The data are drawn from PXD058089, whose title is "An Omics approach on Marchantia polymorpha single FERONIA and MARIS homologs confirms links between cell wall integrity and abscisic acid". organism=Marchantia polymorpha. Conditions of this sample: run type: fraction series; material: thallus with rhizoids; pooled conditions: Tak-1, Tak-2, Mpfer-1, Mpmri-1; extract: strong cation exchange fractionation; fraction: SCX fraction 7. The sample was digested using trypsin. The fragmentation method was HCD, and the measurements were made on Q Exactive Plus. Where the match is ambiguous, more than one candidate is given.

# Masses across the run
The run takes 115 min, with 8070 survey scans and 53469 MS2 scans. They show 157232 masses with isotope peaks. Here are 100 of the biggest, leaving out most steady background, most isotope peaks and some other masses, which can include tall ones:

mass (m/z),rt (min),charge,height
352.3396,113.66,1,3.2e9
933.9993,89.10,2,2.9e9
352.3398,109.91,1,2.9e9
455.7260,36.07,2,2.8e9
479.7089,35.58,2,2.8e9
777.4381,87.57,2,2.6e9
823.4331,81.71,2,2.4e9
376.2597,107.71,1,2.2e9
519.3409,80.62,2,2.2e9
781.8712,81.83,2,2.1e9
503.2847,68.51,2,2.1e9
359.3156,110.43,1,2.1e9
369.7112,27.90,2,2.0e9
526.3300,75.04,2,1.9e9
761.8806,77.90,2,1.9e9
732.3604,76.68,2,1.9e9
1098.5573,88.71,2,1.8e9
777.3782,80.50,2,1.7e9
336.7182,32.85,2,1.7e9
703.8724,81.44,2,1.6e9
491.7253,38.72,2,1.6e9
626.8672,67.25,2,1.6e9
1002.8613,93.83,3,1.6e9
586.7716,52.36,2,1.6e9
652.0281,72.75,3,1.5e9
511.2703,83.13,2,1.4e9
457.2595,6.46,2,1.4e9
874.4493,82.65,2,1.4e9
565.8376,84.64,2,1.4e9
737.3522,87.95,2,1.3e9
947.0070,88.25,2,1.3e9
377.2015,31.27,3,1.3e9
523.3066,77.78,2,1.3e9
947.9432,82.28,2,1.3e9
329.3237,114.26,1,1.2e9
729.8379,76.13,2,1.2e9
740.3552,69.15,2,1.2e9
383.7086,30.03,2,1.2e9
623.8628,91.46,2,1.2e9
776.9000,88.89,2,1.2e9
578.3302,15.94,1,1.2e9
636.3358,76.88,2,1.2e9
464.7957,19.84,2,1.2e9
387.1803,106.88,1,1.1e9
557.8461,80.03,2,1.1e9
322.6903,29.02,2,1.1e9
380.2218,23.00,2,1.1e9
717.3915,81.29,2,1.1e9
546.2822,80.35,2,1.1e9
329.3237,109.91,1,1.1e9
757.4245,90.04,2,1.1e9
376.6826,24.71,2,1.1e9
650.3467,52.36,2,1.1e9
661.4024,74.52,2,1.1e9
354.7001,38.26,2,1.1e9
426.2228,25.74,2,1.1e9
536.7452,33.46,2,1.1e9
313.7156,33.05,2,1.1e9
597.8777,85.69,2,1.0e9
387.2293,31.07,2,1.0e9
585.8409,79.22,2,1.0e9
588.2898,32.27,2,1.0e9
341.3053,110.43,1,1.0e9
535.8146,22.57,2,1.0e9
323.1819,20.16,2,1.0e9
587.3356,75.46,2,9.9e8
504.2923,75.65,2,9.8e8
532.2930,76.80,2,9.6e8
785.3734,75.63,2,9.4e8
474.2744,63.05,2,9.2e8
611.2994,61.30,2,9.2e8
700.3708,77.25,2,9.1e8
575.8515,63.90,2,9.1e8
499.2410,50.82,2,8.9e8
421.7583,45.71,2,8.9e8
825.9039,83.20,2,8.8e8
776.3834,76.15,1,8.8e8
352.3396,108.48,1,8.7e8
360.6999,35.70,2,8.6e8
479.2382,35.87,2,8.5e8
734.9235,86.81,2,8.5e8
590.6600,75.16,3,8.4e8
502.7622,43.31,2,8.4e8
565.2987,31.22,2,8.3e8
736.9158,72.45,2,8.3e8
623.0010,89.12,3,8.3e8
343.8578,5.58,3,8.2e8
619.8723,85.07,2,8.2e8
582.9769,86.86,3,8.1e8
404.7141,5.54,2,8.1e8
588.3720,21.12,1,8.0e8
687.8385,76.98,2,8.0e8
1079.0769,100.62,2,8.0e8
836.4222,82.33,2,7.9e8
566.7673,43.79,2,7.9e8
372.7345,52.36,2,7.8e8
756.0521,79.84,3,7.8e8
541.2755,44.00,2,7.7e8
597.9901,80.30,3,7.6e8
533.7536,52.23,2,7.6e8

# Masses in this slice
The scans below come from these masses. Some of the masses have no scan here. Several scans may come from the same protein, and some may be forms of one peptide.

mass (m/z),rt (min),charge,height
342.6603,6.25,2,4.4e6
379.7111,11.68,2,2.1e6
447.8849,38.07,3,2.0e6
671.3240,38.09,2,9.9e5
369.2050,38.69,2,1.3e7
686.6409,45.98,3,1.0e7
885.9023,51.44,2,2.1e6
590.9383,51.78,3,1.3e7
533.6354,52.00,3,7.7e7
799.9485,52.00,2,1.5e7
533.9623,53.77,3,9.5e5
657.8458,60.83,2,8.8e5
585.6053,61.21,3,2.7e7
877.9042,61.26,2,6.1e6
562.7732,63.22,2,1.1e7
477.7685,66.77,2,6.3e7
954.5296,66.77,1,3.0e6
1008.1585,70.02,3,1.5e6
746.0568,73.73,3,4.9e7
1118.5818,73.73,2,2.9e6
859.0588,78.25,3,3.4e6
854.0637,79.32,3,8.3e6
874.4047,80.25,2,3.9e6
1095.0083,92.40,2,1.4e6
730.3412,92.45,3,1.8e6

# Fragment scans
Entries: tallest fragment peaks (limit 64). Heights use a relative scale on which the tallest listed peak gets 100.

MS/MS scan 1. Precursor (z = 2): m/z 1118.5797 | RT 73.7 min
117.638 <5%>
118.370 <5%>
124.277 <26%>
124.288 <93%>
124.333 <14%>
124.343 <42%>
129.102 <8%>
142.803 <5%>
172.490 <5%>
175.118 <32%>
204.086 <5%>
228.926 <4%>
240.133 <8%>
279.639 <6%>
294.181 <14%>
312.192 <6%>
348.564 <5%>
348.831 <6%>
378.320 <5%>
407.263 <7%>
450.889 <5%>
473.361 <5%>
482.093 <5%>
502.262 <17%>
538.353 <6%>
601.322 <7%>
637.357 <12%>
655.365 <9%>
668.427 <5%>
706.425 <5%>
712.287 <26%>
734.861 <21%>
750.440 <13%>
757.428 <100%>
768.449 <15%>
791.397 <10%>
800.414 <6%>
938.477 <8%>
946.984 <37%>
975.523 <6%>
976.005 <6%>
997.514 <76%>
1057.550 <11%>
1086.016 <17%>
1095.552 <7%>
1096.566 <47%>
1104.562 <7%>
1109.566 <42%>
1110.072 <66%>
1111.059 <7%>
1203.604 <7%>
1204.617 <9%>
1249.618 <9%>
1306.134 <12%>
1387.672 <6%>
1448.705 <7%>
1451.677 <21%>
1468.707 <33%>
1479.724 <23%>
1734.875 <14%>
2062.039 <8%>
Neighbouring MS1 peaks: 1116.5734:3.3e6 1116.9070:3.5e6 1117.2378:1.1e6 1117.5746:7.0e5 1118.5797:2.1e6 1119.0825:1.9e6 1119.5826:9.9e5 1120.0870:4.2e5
Matched peaks:
y1 175.12
internal-TPL-H2O 294.18
internal-TPL 312.19
y4 502.26
b6-H2O 637.36
b6 655.37
y13 2+ 734.86
b7-H2O 750.44
y6 757.43
b7 768.45
y14 2+ 791.40
y17-NH3 2+ 938.48
y17 2+ 946.98
y18 2+ 997.51
y9 1057.55
parent-H2O 2+ 1109.57
parent-NH3 2+ 1110.07
y13-NH3 1451.68
y13 1468.71
b14 1479.72
b16 1734.88
b19 2062.04
Peptide: IETPLTIPNAEANDVRPTER
Estimated probability: 0.90
Other candidates: none close
Source protein: Uncharacterized protein (AXG93_3546s1160, A0A176WQF5)

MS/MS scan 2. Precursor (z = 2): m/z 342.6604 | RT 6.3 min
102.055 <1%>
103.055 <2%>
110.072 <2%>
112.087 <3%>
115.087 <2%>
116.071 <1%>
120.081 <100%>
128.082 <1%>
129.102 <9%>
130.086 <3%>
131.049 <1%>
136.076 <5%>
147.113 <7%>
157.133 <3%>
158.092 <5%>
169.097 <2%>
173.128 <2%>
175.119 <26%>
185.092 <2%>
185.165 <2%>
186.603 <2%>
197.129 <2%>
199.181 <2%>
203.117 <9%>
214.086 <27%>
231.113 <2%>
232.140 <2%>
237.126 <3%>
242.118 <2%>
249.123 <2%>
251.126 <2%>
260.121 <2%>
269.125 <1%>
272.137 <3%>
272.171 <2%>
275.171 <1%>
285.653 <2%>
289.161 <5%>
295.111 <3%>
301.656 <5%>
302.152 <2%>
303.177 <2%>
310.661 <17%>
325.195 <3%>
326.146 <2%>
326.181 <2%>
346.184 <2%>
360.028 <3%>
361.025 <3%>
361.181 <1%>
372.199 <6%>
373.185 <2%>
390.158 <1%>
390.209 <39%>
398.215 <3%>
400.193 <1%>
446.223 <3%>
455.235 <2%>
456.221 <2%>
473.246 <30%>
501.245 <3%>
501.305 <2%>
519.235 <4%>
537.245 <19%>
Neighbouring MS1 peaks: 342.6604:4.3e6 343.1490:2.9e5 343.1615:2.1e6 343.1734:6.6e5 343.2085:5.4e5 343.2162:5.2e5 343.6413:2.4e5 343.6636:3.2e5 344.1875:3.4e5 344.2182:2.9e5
Matched peaks: no ion series assigned
Peptide: no reliable match

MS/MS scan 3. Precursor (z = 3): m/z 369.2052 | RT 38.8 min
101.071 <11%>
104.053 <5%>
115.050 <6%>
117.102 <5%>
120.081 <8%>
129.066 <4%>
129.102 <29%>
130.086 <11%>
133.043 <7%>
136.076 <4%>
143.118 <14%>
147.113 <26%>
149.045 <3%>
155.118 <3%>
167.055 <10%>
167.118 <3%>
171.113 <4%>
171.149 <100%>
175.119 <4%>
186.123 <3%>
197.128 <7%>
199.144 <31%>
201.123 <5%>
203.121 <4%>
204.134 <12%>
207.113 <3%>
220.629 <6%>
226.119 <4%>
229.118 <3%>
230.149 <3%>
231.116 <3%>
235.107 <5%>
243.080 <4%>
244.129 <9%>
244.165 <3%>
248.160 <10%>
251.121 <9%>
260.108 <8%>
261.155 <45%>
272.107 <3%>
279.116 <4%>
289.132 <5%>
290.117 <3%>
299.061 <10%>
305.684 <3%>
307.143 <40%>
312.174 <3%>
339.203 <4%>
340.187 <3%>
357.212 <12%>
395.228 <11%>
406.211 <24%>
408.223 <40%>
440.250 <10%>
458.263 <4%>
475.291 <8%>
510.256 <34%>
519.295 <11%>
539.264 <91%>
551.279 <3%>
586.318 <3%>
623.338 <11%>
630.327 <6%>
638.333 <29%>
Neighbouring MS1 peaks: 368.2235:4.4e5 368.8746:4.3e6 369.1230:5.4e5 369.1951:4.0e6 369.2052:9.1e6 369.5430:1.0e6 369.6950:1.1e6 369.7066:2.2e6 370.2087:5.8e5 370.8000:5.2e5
Matched peaks: no ion series assigned
Peptide: not identified

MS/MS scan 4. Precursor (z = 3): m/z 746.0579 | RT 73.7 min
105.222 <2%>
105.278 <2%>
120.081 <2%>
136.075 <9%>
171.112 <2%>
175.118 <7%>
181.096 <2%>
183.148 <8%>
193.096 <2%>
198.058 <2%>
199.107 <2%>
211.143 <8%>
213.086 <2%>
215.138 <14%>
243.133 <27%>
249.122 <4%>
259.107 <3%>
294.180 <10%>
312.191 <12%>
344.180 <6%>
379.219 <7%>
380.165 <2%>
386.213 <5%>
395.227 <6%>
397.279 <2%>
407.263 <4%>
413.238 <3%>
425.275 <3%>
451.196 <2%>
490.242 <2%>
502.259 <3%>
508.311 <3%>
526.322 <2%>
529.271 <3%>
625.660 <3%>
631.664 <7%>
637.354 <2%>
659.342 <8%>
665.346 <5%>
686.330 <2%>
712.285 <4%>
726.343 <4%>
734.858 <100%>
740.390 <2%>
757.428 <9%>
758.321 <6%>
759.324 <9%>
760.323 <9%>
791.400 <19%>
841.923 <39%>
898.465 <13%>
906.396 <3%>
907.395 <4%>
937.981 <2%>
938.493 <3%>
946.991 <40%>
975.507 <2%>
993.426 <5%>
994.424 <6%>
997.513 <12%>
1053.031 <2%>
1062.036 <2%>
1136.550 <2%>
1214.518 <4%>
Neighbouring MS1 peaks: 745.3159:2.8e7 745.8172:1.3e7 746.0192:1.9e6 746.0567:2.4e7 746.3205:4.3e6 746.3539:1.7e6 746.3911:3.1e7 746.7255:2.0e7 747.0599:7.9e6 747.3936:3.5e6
The same neutral mass as scan 1, at another charge and at about the same time. Shared peaks include scan 1's y1, y4, y6, y13 2+, y14 2+, y17 2+ and y18 2+.
Matched peaks:
internal-TP-CO 171.11
y1 175.12
internal-TP-H2O 181.10
internal-PL-CO 183.15
internal-TP 199.11
internal-PL 211.14
a2 215.14
b2 243.13
internal-TPL-H2O 294.18
internal-TPL 312.19
b3 344.18
y6 2+ 379.22
internal-TPLT 413.24
internal-PLTI 425.28
y4 502.26
y9 2+ 529.27
y17 3+ 631.66
b6-H2O 637.35
y18 3+ 665.35
y12 2+ 686.33
y13-NH3 2+ 726.34
y13 2+ 734.86
y6 757.43
y14 2+ 791.40
y15 2+ 841.92
y16 2+ 898.47
y17-H2O 2+ 937.98
y17 2+ 946.99
y18 2+ 997.51
y19-H2O 2+ 1053.03
y19 2+ 1062.04
Peptide: IETPLTIPNAEANDVRPTER
Estimated probability: 0.99
Other candidates: none close
Source protein: Uncharacterized protein (AXG93_3546s1160, A0A176WQF5)

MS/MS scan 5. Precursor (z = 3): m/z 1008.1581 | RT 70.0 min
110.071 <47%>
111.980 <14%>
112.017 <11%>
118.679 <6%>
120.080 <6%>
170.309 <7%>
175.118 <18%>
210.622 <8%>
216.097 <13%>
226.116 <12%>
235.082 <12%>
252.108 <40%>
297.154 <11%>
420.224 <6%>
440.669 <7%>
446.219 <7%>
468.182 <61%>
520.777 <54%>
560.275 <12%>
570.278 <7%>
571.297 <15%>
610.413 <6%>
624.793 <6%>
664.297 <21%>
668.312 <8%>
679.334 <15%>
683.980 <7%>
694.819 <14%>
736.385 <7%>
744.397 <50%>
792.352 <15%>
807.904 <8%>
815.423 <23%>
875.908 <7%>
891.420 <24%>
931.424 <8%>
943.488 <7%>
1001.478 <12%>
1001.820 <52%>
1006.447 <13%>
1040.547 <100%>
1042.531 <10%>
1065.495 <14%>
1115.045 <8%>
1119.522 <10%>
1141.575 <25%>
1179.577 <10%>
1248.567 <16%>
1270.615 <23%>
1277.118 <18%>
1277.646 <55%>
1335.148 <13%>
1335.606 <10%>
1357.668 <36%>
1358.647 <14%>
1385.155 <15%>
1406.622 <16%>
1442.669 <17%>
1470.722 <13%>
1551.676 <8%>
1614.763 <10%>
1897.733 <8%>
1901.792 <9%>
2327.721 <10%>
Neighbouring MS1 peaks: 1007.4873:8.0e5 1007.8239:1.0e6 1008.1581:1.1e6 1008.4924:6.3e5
Matched peaks: no ion series assigned
Peptide: no confident match

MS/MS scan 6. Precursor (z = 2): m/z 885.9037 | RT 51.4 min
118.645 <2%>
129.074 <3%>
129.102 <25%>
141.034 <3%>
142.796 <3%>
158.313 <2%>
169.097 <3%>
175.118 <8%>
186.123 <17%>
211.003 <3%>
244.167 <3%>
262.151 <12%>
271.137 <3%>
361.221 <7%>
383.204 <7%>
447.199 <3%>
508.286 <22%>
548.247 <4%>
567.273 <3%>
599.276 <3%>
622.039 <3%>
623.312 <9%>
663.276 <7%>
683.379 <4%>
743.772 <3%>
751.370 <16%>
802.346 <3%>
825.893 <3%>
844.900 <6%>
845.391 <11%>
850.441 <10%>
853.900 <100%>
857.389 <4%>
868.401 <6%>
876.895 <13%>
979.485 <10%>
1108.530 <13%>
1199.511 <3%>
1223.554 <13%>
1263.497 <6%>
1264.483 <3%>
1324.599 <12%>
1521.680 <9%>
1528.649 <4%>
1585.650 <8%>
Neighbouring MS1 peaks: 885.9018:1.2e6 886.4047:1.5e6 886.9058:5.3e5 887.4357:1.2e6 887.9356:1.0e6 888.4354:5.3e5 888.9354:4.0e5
Matched peaks:
b2-NH3 169.10
y1 175.12
b2 186.12
y2 262.15
y3 361.22
b5-CH4SO 383.20
b5 447.20
y4 508.29
b6 548.25
b7-CH4SO 599.28
y5 623.31
b7 663.28
y6 751.37
y7 850.44
parent-CH4SO 2+ 853.90
y15 2+ 857.39
parent-H2O 2+ 876.90
y8 979.49
y9 1108.53
b12-CH4SO 1199.51
y10 1223.55
b12 1263.50
y11 1324.60
y14-CH4SO 1521.68
y13 1528.65
Peptide: GKGGM(+15.99)TDEEVQDFVSR
Estimated probability: 0.99
Other candidates: none close
Source protein: Phosphoribulokinase/uridine kinase domain-containing protein (Mp_5g22480, A0AAF6BL48)

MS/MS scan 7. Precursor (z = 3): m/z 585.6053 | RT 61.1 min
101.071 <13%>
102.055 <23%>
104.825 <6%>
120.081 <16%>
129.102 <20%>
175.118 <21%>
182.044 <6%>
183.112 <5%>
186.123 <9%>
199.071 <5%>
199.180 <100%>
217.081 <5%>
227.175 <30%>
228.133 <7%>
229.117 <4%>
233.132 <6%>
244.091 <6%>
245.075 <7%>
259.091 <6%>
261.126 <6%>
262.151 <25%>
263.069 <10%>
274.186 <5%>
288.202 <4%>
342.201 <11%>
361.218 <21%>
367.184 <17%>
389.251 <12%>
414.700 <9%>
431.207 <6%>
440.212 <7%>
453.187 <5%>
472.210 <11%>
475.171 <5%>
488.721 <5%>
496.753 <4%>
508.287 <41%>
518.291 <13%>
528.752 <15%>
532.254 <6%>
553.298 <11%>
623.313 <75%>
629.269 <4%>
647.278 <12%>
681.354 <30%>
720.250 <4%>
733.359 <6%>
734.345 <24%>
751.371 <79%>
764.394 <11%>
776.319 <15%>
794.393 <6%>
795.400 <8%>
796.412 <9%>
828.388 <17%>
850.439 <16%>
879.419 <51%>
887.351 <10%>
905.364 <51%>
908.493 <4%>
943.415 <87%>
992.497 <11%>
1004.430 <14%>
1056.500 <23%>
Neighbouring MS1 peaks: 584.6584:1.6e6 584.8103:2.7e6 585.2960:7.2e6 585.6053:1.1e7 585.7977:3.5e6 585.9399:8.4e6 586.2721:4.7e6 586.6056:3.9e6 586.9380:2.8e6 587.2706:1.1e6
Against scan 6, this peptide measures about 16.00 Da lighter. The peaks in common include that scan's b2, y1, y2, y3, y4, y5, y6 and y7. Moved by the same mass: that scan's b5 to 431.21, b6 to 532.25, b7 to 647.28.
Matched peaks:
immonium Q 101.07
immonium E 102.06
immonium F 120.08
y1 175.12
b2 186.12
internal-TD-H2O 199.07
internal-TD 217.08
internal-VQ 228.13
internal-EV 229.12
internal-QD 244.09
internal-DE 245.08
internal-EE 259.09
y2 262.15
y3 361.22
y6-H2O 2+ 367.18
b5 431.21
b9 2+ 453.19
y4 508.29
b6 532.25
y5 623.31
b7-H2O 629.27
b7 647.28
y6-H2O 733.36
y6-NH3 734.35
y6 751.37
b8 776.32
y7 850.44
b9-H2O 887.35
b9 905.36
b10 1004.43
Peptide: GKGGMTDEEVQDFVSR
Estimated probability: 0.99
Other candidates: none close
Source protein: Phosphoribulokinase/uridine kinase domain-containing protein (Mp_5g22480, A0AAF6BL48)
Looks chimeric with: ILDM(+15.99)YETLR (2+, m/z 585.30): b2 227.18, y2 288.20, b3 342.20, y3 389.25, y4 518.29, y5 681.35, y6 828.39, y7 943.42, y8 1056.50

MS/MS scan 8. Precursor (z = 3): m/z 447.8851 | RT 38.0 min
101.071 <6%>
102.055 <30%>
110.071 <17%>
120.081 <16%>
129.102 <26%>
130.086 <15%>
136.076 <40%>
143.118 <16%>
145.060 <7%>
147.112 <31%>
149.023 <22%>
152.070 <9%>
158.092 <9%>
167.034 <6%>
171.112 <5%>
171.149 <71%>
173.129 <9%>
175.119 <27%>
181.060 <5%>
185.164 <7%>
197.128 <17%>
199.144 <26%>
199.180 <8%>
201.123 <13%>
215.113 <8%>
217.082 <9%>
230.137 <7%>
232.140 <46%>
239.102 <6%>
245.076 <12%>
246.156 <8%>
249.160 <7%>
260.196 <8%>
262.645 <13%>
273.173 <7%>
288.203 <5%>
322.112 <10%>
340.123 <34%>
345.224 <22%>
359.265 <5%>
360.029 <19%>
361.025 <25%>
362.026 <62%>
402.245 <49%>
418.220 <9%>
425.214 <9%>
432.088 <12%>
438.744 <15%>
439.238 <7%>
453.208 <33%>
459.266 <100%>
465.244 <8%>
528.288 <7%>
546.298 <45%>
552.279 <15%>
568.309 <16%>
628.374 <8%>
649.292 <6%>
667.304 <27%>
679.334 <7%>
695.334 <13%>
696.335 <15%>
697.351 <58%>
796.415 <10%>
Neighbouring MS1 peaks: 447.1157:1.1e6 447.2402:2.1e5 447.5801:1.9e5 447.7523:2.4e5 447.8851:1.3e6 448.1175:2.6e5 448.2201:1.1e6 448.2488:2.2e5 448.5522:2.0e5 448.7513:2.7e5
Matched peaks:
immonium E 102.06
immonium H 110.07
y1-NH3 158.09
y1 175.12
y2-NH3 215.11
y5 2+ 230.14
y2 232.14
b3-H2O 322.11
b3 340.12
y3 345.22
y4 402.25
a4 425.21
b4 453.21
y5 459.27
internal-DHLV 465.24
y6-H2O 528.29
y6 546.30
b5 552.28
b6-H2O 649.29
b6 667.30
Peptide: SDHLVDESGGLGR
Estimated probability: 0.99
Other candidates: none close
Source protein: BTB domain-containing protein (Mp_1g21560, A0AAF6ASR0)

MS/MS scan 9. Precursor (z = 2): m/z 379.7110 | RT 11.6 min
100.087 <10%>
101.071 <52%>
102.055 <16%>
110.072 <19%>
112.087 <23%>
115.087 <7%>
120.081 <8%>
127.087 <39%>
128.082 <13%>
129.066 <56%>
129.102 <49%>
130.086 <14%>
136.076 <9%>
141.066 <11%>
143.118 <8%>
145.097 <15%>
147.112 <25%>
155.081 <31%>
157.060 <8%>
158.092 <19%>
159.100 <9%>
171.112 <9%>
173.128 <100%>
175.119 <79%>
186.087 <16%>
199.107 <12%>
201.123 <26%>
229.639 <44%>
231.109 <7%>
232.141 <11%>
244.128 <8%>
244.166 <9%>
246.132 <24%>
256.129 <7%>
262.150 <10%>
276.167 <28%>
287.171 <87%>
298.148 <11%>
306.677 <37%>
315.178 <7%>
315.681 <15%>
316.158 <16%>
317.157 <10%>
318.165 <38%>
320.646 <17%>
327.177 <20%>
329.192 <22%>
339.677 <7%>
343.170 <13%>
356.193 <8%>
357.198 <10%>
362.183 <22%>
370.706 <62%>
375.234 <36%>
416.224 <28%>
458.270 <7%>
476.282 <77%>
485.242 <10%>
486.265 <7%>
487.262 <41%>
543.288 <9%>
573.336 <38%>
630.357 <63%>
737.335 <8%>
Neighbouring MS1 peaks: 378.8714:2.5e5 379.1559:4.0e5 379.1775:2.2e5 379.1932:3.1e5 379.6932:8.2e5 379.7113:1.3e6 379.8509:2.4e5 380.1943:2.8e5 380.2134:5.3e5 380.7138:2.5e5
Matched peaks:
a2 101.07
immonium R-NH3 112.09
internal-GP-CO 127.09
b2 129.07
internal-GP 155.08
a3 158.09
internal-PT-CO 171.11
internal-TV-CO 173.13
y1 175.12
b3 186.09
internal-PT 199.11
internal-TV 201.12
y4-H2O 2+ 229.64
internal-GPT 256.13
y2 276.17
y5 2+ 287.17
y6-H2O 2+ 306.68
y6 2+ 315.68
parent-H2O 2+ 370.71
y3 375.23
y4-H2O 458.27
y4 476.28
y5 573.34
y6 630.36
Peptide: GAGPTVTR
Estimated probability: 0.99
Other candidates: none close
Source protein: Uncharacterized protein (AXG93_1615s1000, A0A176VUL2)

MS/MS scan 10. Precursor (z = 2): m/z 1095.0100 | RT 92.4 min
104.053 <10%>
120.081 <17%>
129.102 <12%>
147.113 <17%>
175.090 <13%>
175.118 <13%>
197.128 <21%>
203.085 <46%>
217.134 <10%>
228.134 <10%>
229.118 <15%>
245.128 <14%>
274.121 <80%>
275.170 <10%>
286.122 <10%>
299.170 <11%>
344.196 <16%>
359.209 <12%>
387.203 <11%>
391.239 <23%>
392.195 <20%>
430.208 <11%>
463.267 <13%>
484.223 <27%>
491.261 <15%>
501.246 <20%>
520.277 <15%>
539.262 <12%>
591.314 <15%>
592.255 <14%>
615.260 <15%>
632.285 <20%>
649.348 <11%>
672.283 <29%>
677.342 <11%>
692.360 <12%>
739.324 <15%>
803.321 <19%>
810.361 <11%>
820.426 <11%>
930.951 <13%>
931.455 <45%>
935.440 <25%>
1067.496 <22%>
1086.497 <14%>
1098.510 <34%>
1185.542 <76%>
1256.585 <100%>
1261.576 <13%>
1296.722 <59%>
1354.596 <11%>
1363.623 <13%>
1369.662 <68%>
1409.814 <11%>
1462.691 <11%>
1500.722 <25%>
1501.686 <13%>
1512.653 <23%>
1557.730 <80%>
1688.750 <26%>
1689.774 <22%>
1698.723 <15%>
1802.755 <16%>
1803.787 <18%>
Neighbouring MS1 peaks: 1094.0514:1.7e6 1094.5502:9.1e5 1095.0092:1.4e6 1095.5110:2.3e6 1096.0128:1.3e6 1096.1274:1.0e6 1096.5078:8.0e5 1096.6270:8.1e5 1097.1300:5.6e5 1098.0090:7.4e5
Matched peaks:
immonium M 104.05
y1-H2O 129.10
y1 147.11
a2 175.09
b2 203.09
internal-LN 228.13
b3 274.12
internal-ALN 299.17
a4 359.21
b4 387.20
y3 391.24
internal-MALN 430.21
b5-NH3 484.22
b5 501.25
y4 520.28
y5 591.31
b6-NH3 615.26
b6 632.29
b7-NH3 672.28
y6 692.36
b8-NH3 803.32
y7 820.43
y8 935.44
parent-NH3 2+ 1086.50
y9 1098.51
y10 1185.54
y11 1256.59
y12 1369.66
y13 1500.72
y14 1557.73
y15 1688.75
Peptide: AMALNMGMLASYDQTAEMLK
Estimated probability: 0.99
Other candidates: none close
Source protein: Uncharacterized protein (AXG93_1615s1000, A0A176VUL2)

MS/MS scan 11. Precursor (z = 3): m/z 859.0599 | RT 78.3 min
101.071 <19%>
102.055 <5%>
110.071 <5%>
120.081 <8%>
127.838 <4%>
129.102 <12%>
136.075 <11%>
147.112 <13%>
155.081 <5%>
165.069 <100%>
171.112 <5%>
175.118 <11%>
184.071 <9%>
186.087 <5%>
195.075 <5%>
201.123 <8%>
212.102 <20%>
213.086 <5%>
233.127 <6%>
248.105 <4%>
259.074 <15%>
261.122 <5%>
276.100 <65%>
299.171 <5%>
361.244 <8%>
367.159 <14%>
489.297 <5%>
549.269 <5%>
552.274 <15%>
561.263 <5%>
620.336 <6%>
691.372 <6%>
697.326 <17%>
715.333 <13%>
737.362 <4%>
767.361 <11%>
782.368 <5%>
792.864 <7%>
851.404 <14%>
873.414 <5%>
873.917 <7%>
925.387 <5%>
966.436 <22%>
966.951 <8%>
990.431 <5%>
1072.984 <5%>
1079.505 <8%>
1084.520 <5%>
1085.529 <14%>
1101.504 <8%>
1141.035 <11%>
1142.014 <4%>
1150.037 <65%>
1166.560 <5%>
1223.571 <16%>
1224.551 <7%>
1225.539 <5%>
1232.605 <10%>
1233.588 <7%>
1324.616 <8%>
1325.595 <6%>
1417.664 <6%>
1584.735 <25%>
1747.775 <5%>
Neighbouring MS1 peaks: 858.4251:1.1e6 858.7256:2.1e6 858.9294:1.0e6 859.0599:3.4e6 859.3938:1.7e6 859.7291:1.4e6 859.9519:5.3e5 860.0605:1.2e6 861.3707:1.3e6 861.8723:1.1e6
Matched peaks:
immonium Q 101.07
y1-H2O 129.10
immonium Y 136.08
y1 147.11
internal-PG 155.08
internal-SI 201.12
b2-CH4SO 212.10
internal-PD 213.09
internal-YP-CO 233.13
a2 248.11
b2-NH3 259.07
internal-YP 261.12
b2 276.10
y3 361.24
internal-PGPD 367.16
y4 489.30
internal-KYPY 552.27
internal-PDGKY 561.26
y5 620.34
y6 691.37
y14 2+ 792.86
y7 851.40
y8 966.44
y17 2+ 966.95
b9 990.43
y19 2+ 1072.98
y9 1079.51
y20 2+ 1101.50
y21-H2O 2+ 1141.04
y21 2+ 1150.04
y10 1166.56
y11 1223.57
y12 1324.62
y14 1584.74
y15 1747.78
Peptide: M(+15.99)QPGPDGKYPYTGSIDC(+57.02)AMQTLK with an M+1 precursor
Estimated probability: 0.99
Other candidates: none close
Source protein: Uncharacterized protein (AXG93_1615s1000, A0A176VUL2)

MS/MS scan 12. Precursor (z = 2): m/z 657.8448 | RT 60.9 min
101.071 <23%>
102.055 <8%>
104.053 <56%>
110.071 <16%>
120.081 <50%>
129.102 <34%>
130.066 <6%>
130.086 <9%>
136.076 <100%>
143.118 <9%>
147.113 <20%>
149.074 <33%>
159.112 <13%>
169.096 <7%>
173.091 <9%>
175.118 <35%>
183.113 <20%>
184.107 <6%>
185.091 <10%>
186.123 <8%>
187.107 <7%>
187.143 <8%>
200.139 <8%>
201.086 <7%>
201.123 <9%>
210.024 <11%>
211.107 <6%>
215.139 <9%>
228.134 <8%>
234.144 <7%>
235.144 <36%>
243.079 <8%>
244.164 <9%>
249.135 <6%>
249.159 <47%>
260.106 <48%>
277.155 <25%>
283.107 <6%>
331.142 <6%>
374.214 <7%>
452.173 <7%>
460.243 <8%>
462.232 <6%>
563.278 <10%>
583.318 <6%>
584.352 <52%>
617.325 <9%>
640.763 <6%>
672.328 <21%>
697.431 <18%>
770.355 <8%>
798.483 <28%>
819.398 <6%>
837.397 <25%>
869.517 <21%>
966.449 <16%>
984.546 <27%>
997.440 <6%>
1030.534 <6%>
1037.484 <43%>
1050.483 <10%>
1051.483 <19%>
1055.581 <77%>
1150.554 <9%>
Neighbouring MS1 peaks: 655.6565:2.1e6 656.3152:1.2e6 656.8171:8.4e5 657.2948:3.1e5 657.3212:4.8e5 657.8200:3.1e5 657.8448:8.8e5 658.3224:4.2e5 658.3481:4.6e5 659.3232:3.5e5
Matched peaks:
immonium Q 101.07
immonium M 104.05
y1 175.12
b2-NH3 243.08
b2 260.11
b3 331.14
y3 374.21
y11-H2O 2+ 583.32
y5 584.35
y6 697.43
y7 798.48
y8 869.52
y9 984.55
y10 1055.58
Peptide: MQADATLPLAQR
Estimated probability: 0.99
Other candidates: none close
Source protein: Uncharacterized protein (AXG93_1615s1000, A0A176VUL2)

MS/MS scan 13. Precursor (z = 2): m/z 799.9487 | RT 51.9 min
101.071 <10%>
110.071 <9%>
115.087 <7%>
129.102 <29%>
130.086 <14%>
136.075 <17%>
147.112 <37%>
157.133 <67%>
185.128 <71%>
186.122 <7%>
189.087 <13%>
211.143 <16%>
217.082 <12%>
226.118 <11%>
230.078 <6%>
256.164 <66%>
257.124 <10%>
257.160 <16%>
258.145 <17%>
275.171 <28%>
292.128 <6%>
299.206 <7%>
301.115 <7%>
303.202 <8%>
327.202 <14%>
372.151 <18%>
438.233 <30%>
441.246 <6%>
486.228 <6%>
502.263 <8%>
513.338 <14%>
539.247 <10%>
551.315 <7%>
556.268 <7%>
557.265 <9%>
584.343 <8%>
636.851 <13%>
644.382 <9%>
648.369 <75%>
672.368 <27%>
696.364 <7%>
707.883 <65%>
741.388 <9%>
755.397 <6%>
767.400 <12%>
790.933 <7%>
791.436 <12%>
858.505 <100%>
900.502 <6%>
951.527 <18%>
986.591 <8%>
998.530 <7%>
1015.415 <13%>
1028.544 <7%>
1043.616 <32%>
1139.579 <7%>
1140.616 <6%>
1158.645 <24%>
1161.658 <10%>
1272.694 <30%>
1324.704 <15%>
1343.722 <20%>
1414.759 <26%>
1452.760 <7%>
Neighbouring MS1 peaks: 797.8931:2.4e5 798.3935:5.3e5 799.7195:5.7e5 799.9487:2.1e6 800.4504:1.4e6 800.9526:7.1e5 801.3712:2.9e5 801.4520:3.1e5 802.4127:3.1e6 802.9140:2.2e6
Matched peaks:
immonium Q 101.07
y1-H2O 129.10
y1-NH3 130.09
immonium Y 136.08
y1 147.11
a2 157.13
b2 185.13
internal-GK 186.12
internal-PL 211.14
internal-ND 230.08
b3 256.16
internal-AAN 257.12
y2-H2O 257.16
y2-NH3 258.15
y2 275.17
internal-YQ 292.13
a4 299.21
internal-AND 301.12
b4 327.20
internal-AAND 372.15
y3 438.23
b5 441.25
internal-PLYQ 502.26
b6-NH3 539.25
y4 551.32
b6 556.27
internal-PLPLY 584.34
y11 2+ 636.85
y5 648.37
y12 2+ 672.37
y13 2+ 707.88
b8 741.39
parent-H2O 2+ 790.93
parent-NH3 2+ 791.44
y7 858.51
b10 951.53
y8 986.59
y9 1043.62
y10 1158.65
b12 1161.66
y11 1272.69
b13 1324.70
y12 1343.72
y13 1414.76
b14 1452.76
Peptide: AIAANDGKPLPLYQK
Estimated probability: 0.99
Other candidates: none close
Source protein: Uncharacterized protein (AXG93_1615s1000, A0A176VUL2)

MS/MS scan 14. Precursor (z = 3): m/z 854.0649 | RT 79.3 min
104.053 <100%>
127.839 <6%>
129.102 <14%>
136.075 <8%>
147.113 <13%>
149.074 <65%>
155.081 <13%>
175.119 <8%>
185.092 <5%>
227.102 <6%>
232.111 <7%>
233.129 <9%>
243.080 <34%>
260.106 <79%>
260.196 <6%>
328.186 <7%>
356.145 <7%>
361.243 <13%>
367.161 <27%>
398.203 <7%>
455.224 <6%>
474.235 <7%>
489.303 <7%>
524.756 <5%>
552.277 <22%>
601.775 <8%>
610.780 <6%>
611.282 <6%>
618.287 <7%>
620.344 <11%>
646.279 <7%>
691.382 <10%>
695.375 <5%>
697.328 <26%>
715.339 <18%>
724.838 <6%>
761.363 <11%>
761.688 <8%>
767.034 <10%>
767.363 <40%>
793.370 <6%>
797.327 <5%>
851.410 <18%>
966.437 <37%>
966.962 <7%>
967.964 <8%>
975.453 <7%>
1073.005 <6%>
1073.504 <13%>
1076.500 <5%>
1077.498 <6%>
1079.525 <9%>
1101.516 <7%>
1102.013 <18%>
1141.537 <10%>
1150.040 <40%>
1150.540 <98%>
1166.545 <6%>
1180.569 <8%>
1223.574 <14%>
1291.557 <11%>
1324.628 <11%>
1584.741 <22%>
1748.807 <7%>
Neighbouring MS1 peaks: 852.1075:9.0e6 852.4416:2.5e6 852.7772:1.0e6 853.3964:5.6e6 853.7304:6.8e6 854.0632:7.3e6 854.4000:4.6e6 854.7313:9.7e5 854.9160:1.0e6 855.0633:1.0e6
Matched peaks:
immonium M 104.05
y1-H2O 129.10
immonium Y 136.08
y1 147.11
internal-PG 155.08
a2 232.11
b2-NH3 243.08
b2 260.11
y2 260.20
y3 361.24
internal-PGPD 367.16
internal-PDGK 398.20
internal-MQTL 474.24
y4 489.30
internal-KYPY 552.28
y5 620.34
y6 691.38
b8-H2O 793.37
y7 851.41
y8 966.44
y17 2+ 966.96
y19 2+ 1073.01
y19 2+ isotope 1073.50
y9 1079.53
y20 2+ 1101.52
y20 2+ isotope 1102.01
y21-NH3 2+ 1141.54
y21 2+ 1150.04
y21 2+ isotope 1150.54
y10 1166.55
y11 1223.57
y12 1324.63
y14 1584.74
Peptide: MQPGPDGKYPYTGSIDC(+57.02)AMQTLK with an M+2 precursor
Estimated probability: 0.99
Other candidates: none close
Source protein: Uncharacterized protein (AXG93_1615s1000, A0A176VUL2)

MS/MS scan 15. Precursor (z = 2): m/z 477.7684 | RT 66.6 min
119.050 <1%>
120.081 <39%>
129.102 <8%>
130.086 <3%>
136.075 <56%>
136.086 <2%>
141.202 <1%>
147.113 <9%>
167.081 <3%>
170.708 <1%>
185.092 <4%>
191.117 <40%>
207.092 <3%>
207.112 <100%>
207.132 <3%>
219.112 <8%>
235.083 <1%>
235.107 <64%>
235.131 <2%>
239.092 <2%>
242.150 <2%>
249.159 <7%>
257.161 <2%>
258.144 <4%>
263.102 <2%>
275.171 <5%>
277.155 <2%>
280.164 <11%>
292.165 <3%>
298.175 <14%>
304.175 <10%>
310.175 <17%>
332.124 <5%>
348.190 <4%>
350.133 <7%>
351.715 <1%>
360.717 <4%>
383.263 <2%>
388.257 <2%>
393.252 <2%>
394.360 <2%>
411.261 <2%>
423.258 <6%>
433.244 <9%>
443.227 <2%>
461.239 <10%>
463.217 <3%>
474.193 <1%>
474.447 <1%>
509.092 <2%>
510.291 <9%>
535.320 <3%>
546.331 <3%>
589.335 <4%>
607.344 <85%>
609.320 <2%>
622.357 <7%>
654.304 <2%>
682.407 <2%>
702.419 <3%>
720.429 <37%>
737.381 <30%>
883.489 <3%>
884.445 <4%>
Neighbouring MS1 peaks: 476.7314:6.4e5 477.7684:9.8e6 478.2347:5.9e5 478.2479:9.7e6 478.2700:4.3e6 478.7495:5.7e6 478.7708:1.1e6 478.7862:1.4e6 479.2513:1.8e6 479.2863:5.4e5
Matched peaks:
y1-H2O 129.10
y1-NH3 130.09
immonium Y 136.08
y1 147.11
internal-PS-H2O 167.08
internal-PS 185.09
a2 207.11
b2 235.11
internal-YL-CO 249.16
internal-YL 277.16
internal-LPS-H2O 280.16
y2-H2O 292.17
internal-LPS 298.18
y5 2+ 304.18
y2 310.18
b3 348.19
y6-H2O 2+ 351.72
y6 2+ 360.72
internal-LPSL 411.26
y3 423.26
y7-H2O 2+ 433.24
internal-YLPS 461.24
y4 510.29
y5-H2O 589.34
y5 607.34
y6-H2O 702.42
y6 720.43
y7 883.49
Peptide: AYLPSLYK
Estimated probability: 0.99
Other candidates: none close
Source protein: Phosphoribulokinase/uridine kinase domain-containing protein (Mp_5g22480, A0AAF6BL48)
Looks chimeric with: AFDSFLQK (2+, m/z 478.25): b2 219.11, y2 275.17, y3 388.26, y4 535.32, y5 622.36, y6 737.38, y7 884.45

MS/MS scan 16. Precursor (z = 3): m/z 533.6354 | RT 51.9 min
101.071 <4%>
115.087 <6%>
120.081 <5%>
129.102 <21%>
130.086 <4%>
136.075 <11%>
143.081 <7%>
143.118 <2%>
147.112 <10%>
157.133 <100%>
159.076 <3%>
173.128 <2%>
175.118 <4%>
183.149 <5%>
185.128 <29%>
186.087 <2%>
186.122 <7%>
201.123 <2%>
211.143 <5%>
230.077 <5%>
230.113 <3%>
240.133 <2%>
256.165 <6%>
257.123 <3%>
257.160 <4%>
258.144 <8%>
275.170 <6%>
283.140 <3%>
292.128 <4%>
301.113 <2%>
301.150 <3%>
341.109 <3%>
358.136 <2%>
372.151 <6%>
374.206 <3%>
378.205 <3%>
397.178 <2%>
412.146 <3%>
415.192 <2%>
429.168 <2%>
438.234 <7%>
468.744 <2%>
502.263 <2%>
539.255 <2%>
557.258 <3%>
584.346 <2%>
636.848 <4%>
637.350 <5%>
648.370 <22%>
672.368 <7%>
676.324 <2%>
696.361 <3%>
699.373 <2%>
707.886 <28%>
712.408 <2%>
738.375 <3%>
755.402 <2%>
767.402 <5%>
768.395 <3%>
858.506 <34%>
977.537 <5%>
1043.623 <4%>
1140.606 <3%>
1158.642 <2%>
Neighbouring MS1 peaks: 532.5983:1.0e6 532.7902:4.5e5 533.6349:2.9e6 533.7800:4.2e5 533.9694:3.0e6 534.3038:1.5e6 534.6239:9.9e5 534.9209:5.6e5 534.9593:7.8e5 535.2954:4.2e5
The same neutral mass as scan 13, at another charge and at about the same time. Shared peaks include scan 13's y3, y5, y7, y9, y10, y11 2+, y12 2+ and y13 2+.
Matched peaks:
immonium Q 101.07
internal-AA-CO 115.09
y1-H2O 129.10
y1-NH3 130.09
immonium Y 136.08
internal-AA 143.08
y1 147.11
a2 157.13
internal-PL-CO 183.15
b2 185.13
internal-AN 186.09
internal-GK 186.12
internal-PL 211.14
internal-ND 230.08
b3 256.17
internal-AAN 257.12
y2-H2O 257.16
y2-NH3 258.14
y2 275.17
internal-YQ 292.13
internal-AND 301.11
internal-DGK 301.15
internal-ANDG 358.14
internal-AAND 372.15
internal-PLY 374.21
internal-NDGK 415.19
y3 438.23
internal-PLYQ 502.26
internal-PLPLY 584.35
y11 2+ 636.85
y11 2+ isotope 637.35
y5 648.37
y12 2+ 672.37
y13-NH3 2+ 699.37
y13 2+ 707.89
y7 858.51
y9 1043.62
y10 1158.64
Peptide: AIAANDGKPLPLYQK
Estimated probability: 0.99
Other candidates: none close
Source protein: Uncharacterized protein (AXG93_1615s1000, A0A176VUL2)

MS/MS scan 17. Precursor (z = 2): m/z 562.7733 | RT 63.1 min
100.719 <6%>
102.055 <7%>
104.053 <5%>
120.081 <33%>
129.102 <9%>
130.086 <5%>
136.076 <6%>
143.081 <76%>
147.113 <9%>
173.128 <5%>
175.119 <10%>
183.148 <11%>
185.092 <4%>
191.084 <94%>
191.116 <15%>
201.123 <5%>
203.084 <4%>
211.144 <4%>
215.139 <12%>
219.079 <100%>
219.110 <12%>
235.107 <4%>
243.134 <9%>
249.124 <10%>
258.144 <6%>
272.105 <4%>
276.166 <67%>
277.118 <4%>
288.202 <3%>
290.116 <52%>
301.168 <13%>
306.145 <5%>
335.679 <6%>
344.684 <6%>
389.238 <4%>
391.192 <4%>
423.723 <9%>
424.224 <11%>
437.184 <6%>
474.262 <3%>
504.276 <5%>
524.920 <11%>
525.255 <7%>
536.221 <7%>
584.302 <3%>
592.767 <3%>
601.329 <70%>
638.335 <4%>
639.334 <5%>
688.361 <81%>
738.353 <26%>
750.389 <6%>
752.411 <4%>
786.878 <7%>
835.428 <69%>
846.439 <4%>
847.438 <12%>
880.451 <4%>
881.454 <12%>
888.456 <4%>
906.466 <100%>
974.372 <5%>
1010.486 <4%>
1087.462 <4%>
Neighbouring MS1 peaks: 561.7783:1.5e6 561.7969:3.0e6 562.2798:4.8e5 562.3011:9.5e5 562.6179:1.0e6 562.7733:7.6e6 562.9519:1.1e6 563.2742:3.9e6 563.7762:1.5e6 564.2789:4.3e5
Matched peaks:
immonium M 104.05
immonium F 120.08
y1 175.12
internal-PI-CO 183.15
internal-SP 185.09
a2 191.08
internal-AF-CO 191.12
internal-MA 203.08
internal-PI 211.14
b2 219.08
internal-AF 219.11
internal-FS 235.11
b3-H2O 272.11
y2 276.17
b3 290.12
y5 2+ 301.17
internal-AFS 306.15
y6-H2O 2+ 335.68
y6 2+ 344.68
y3 391.19
b4 437.18
y4 504.28
y5-NH3 584.30
y5 601.33
y6 688.36
y7 835.43
y8-H2O 888.46
y8 906.47
Peptide: SMAFSPIDTR
Estimated probability: 0.99
Other candidates: none close
Source protein: Uncharacterized protein (AXG93_3546s1160, A0A176WQF5)

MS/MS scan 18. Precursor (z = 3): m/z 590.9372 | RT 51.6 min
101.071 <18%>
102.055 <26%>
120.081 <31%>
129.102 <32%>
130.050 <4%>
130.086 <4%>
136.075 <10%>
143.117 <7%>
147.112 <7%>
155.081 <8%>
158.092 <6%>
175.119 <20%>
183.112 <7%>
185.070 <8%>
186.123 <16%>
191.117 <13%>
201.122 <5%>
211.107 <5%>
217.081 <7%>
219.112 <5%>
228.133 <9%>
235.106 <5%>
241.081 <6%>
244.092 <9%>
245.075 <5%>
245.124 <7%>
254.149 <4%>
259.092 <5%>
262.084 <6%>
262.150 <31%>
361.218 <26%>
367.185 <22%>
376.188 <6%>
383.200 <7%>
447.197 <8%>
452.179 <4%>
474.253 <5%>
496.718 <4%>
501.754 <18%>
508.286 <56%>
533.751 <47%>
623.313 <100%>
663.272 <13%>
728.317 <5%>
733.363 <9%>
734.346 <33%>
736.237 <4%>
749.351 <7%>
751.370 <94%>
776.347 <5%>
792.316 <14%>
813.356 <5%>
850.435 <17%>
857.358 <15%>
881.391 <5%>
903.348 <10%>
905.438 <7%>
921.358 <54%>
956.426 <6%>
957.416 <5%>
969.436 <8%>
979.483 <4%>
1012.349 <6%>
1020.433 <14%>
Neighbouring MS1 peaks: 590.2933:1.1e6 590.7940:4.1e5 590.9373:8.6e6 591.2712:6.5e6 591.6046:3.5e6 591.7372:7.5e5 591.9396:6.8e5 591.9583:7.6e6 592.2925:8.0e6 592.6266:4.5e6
Same neutral mass as scan 6, in a different charge state and at about the same time. Shared peaks include scan 6's y1, y2, y3, y4, y5, y6, y7 and y8.
Matched peaks:
immonium Q 101.07
immonium E 102.06
immonium F 120.08
y1-NH3 158.09
y1 175.12
b2 186.12
internal-TD 217.08
internal-VQ 228.13
internal-EE-H2O 241.08
internal-QD 244.09
internal-DE 245.08
y2-NH3 245.12
internal-EE 259.09
internal-GGM(+15.99) 262.08
y2 262.15
y3 361.22
y6-H2O 2+ 367.19
y6 2+ 376.19
b5-CH4SO 383.20
b5 447.20
b9-H2O 2+ 452.18
y4 508.29
y5 623.31
b7 663.27
b8-CH4SO 728.32
y6-H2O 733.36
y6-NH3 734.35
y6 751.37
b8 792.32
y7 850.44
b9-CH4SO 857.36
b9-H2O 903.35
b9 921.36
b10-CH4SO 956.43
y8 979.48
b10 1020.43
Peptide: GKGGM(+15.99)TDEEVQDFVSR
Estimated probability: 0.99
Other candidates: none close
Source protein: Phosphoribulokinase/uridine kinase domain-containing protein (Mp_5g22480, A0AAF6BL48)

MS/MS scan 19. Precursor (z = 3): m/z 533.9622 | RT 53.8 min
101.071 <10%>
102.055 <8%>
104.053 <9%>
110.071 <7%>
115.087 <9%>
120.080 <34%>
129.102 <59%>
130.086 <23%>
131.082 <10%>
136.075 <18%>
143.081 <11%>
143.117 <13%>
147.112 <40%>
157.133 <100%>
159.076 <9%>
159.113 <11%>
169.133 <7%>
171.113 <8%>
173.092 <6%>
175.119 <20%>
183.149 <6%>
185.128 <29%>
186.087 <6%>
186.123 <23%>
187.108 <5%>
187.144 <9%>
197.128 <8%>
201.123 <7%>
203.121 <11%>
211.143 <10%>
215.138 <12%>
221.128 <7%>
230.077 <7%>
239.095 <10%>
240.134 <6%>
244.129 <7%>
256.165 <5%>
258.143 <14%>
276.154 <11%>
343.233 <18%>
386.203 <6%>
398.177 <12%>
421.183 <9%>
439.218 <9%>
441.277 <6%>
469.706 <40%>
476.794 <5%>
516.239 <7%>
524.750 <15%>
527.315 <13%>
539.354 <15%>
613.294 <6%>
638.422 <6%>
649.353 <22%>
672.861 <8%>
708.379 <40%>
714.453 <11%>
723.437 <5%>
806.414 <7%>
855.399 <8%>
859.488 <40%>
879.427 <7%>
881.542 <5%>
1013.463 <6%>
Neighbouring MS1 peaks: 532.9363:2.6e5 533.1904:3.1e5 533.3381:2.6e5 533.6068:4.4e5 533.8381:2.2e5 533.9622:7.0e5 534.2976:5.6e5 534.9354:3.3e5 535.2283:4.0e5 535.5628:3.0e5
Relative to scan 16, the neutral mass is about 0.98 Da heavier. Shared peaks include scan 16's b2, b3 and y1. Shifted by that mass, divided by the ion's charge: that scan's y2 to 276.15, y3 to 439.22, y5 to 649.35, y7 to 859.49, y12 2+ to 672.86.
Matched peaks:
y1-H2O 129.10
y1-NH3 130.09
immonium Y 136.08
y1 147.11
a2 157.13
b2 185.13
b3 256.17
y2-H2O 258.14
y2 276.15
y3 439.22
b7 613.29
y5 649.35
y12 2+ 672.86
y13 2+ 708.38
y7 859.49
Peptide: AIAANDGKPLPLYQ(+0.98)K
Estimated probability: 0.99
Other candidates: none close
Source protein: Uncharacterized protein (AXG93_1615s1000, A0A176VUL2)

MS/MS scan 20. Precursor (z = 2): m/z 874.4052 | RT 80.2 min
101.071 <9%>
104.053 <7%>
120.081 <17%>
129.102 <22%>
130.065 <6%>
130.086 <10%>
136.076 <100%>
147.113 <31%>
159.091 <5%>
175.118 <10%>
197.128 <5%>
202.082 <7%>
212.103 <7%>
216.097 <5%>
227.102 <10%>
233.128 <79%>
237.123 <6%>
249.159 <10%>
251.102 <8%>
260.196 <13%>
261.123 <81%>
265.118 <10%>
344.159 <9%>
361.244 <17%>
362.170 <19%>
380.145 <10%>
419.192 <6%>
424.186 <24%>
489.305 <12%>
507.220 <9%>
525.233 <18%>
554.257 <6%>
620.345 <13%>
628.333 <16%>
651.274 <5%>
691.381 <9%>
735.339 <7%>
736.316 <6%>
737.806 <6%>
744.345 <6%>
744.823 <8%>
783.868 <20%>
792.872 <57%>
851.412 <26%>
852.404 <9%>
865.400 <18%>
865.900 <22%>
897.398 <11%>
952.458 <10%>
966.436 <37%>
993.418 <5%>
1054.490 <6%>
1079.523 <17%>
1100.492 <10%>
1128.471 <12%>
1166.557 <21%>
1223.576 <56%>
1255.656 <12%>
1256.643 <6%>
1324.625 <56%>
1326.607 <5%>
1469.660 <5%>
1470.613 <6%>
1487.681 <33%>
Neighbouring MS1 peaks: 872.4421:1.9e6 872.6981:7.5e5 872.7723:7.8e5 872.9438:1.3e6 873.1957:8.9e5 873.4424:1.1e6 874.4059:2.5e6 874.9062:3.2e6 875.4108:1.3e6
Matched peaks:
immonium Q 101.07
immonium M 104.05
y1-H2O 129.10
y1-NH3 130.09
immonium Y 136.08
y1 147.11
a2 233.13
internal-YT-CO 237.12
y2 260.20
b2 261.12
internal-YT 265.12
internal-PYT-H2O 344.16
y3 361.24
internal-PYT 362.17
internal-PYTG 419.19
b3 424.19
y4 489.31
b4-H2O 507.22
b4 525.23
y5 620.35
b6-H2O 651.27
y6 691.38
y13-H2O 2+ 735.34
y13 2+ 744.35
y14-H2O 2+ 783.87
y14 2+ 792.87
y7 851.41
parent-H2O 2+ 865.40
parent-NH3 2+ 865.90
b8 897.40
y8 966.44
y9 1079.52
b10 1128.47
y10 1166.56
y11 1223.58
y12 1324.63
b13-H2O 1470.61
y13 1487.68
Peptide: YPYTGSIDC(+57.02)AMQTLK
Estimated probability: 0.99
Other candidates: none close
Source protein: Uncharacterized protein (AXG93_1615s1000, A0A176VUL2)

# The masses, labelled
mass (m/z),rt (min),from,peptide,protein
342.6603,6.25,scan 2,no label,-
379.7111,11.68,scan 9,GAGPTVTR,Uncharacterized protein (A0A176VUL2)
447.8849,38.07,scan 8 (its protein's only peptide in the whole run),SDHLVDESGGLGR,BTB domain-containing protein (A0AAF6ASR0) (rests on one peptide)
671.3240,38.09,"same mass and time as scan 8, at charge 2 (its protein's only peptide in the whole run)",SDHLVDESGGLGR,BTB domain-containing protein (A0AAF6ASR0) (rests on one peptide)
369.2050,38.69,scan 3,no label,-
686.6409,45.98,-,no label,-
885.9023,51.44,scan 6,GKGGM(+15.99)TDEEVQDFVSR,Phosphoribulokinase/uridine kinase domain-containing protein (A0AAF6BL48)
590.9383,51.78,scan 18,GKGGM(+15.99)TDEEVQDFVSR,Phosphoribulokinase/uridine kinase domain-containing protein (A0AAF6BL48)
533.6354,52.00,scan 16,AIAANDGKPLPLYQK,Uncharacterized protein (A0A176VUL2)
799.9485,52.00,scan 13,AIAANDGKPLPLYQK,Uncharacterized protein (A0A176VUL2)
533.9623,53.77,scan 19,AIAANDGKPLPLYQ(+0.98)K,Uncharacterized protein (A0A176VUL2)
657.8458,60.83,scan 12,MQADATLPLAQR,Uncharacterized protein (A0A176VUL2)
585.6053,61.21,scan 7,GKGGMTDEEVQDFVSR,Phosphoribulokinase/uridine kinase domain-containing protein (A0AAF6BL48)
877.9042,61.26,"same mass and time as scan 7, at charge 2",GKGGMTDEEVQDFVSR,Phosphoribulokinase/uridine kinase domain-containing protein (A0AAF6BL48)
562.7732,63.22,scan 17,SMAFSPIDTR,Uncharacterized protein (A0A176WQF5)
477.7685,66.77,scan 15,AYLPSLYK,Phosphoribulokinase/uridine kinase domain-containing protein (A0AAF6BL48)
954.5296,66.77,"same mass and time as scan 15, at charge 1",AYLPSLYK,Phosphoribulokinase/uridine kinase domain-containing protein (A0AAF6BL48)
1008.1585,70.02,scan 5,no label,-
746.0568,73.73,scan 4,IETPLTIPNAEANDVRPTER,Uncharacterized protein (A0A176WQF5)
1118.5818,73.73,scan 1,IETPLTIPNAEANDVRPTER,Uncharacterized protein (A0A176WQF5)
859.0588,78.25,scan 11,M(+15.99)QPGPDGKYPYTGSIDC(+57.02)AMQTLK with an M+1 precursor,Uncharacterized protein (A0A176VUL2)
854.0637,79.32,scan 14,MQPGPDGKYPYTGSIDC(+57.02)AMQTLK with an M+2 precursor,Uncharacterized protein (A0A176VUL2)
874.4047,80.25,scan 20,YPYTGSIDC(+57.02)AMQTLK,Uncharacterized protein (A0A176VUL2)
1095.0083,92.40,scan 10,AMALNMGMLASYDQTAEMLK,Uncharacterized protein (A0A176VUL2)
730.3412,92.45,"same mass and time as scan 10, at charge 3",AMALNMGMLASYDQTAEMLK,Uncharacterized protein (A0A176VUL2)

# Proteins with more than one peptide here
- Scans 1, 4 and 17: 2 peptides of Uncharacterized protein (AXG93_3546s1160, A0A176WQF5). These scans cover residues 137-156 and 208-217 of its 324 residues.
- Scans 6, 7, 15 and 18: 2 peptides of Phosphoribulokinase/uridine kinase domain-containing protein (Mp_5g22480, A0AAF6BL48). These scans cover residues 365-380 and 387-394 of its 418 residues.
- Scans 9, 10, 11, 12, 13, 14, 16, 19 and 20: 6 peptides of Uncharacterized protein (AXG93_1615s1000, A0A176VUL2). These scans cover residues 99-113, 138-149, 174-201 and 239-261 of its 302 residues.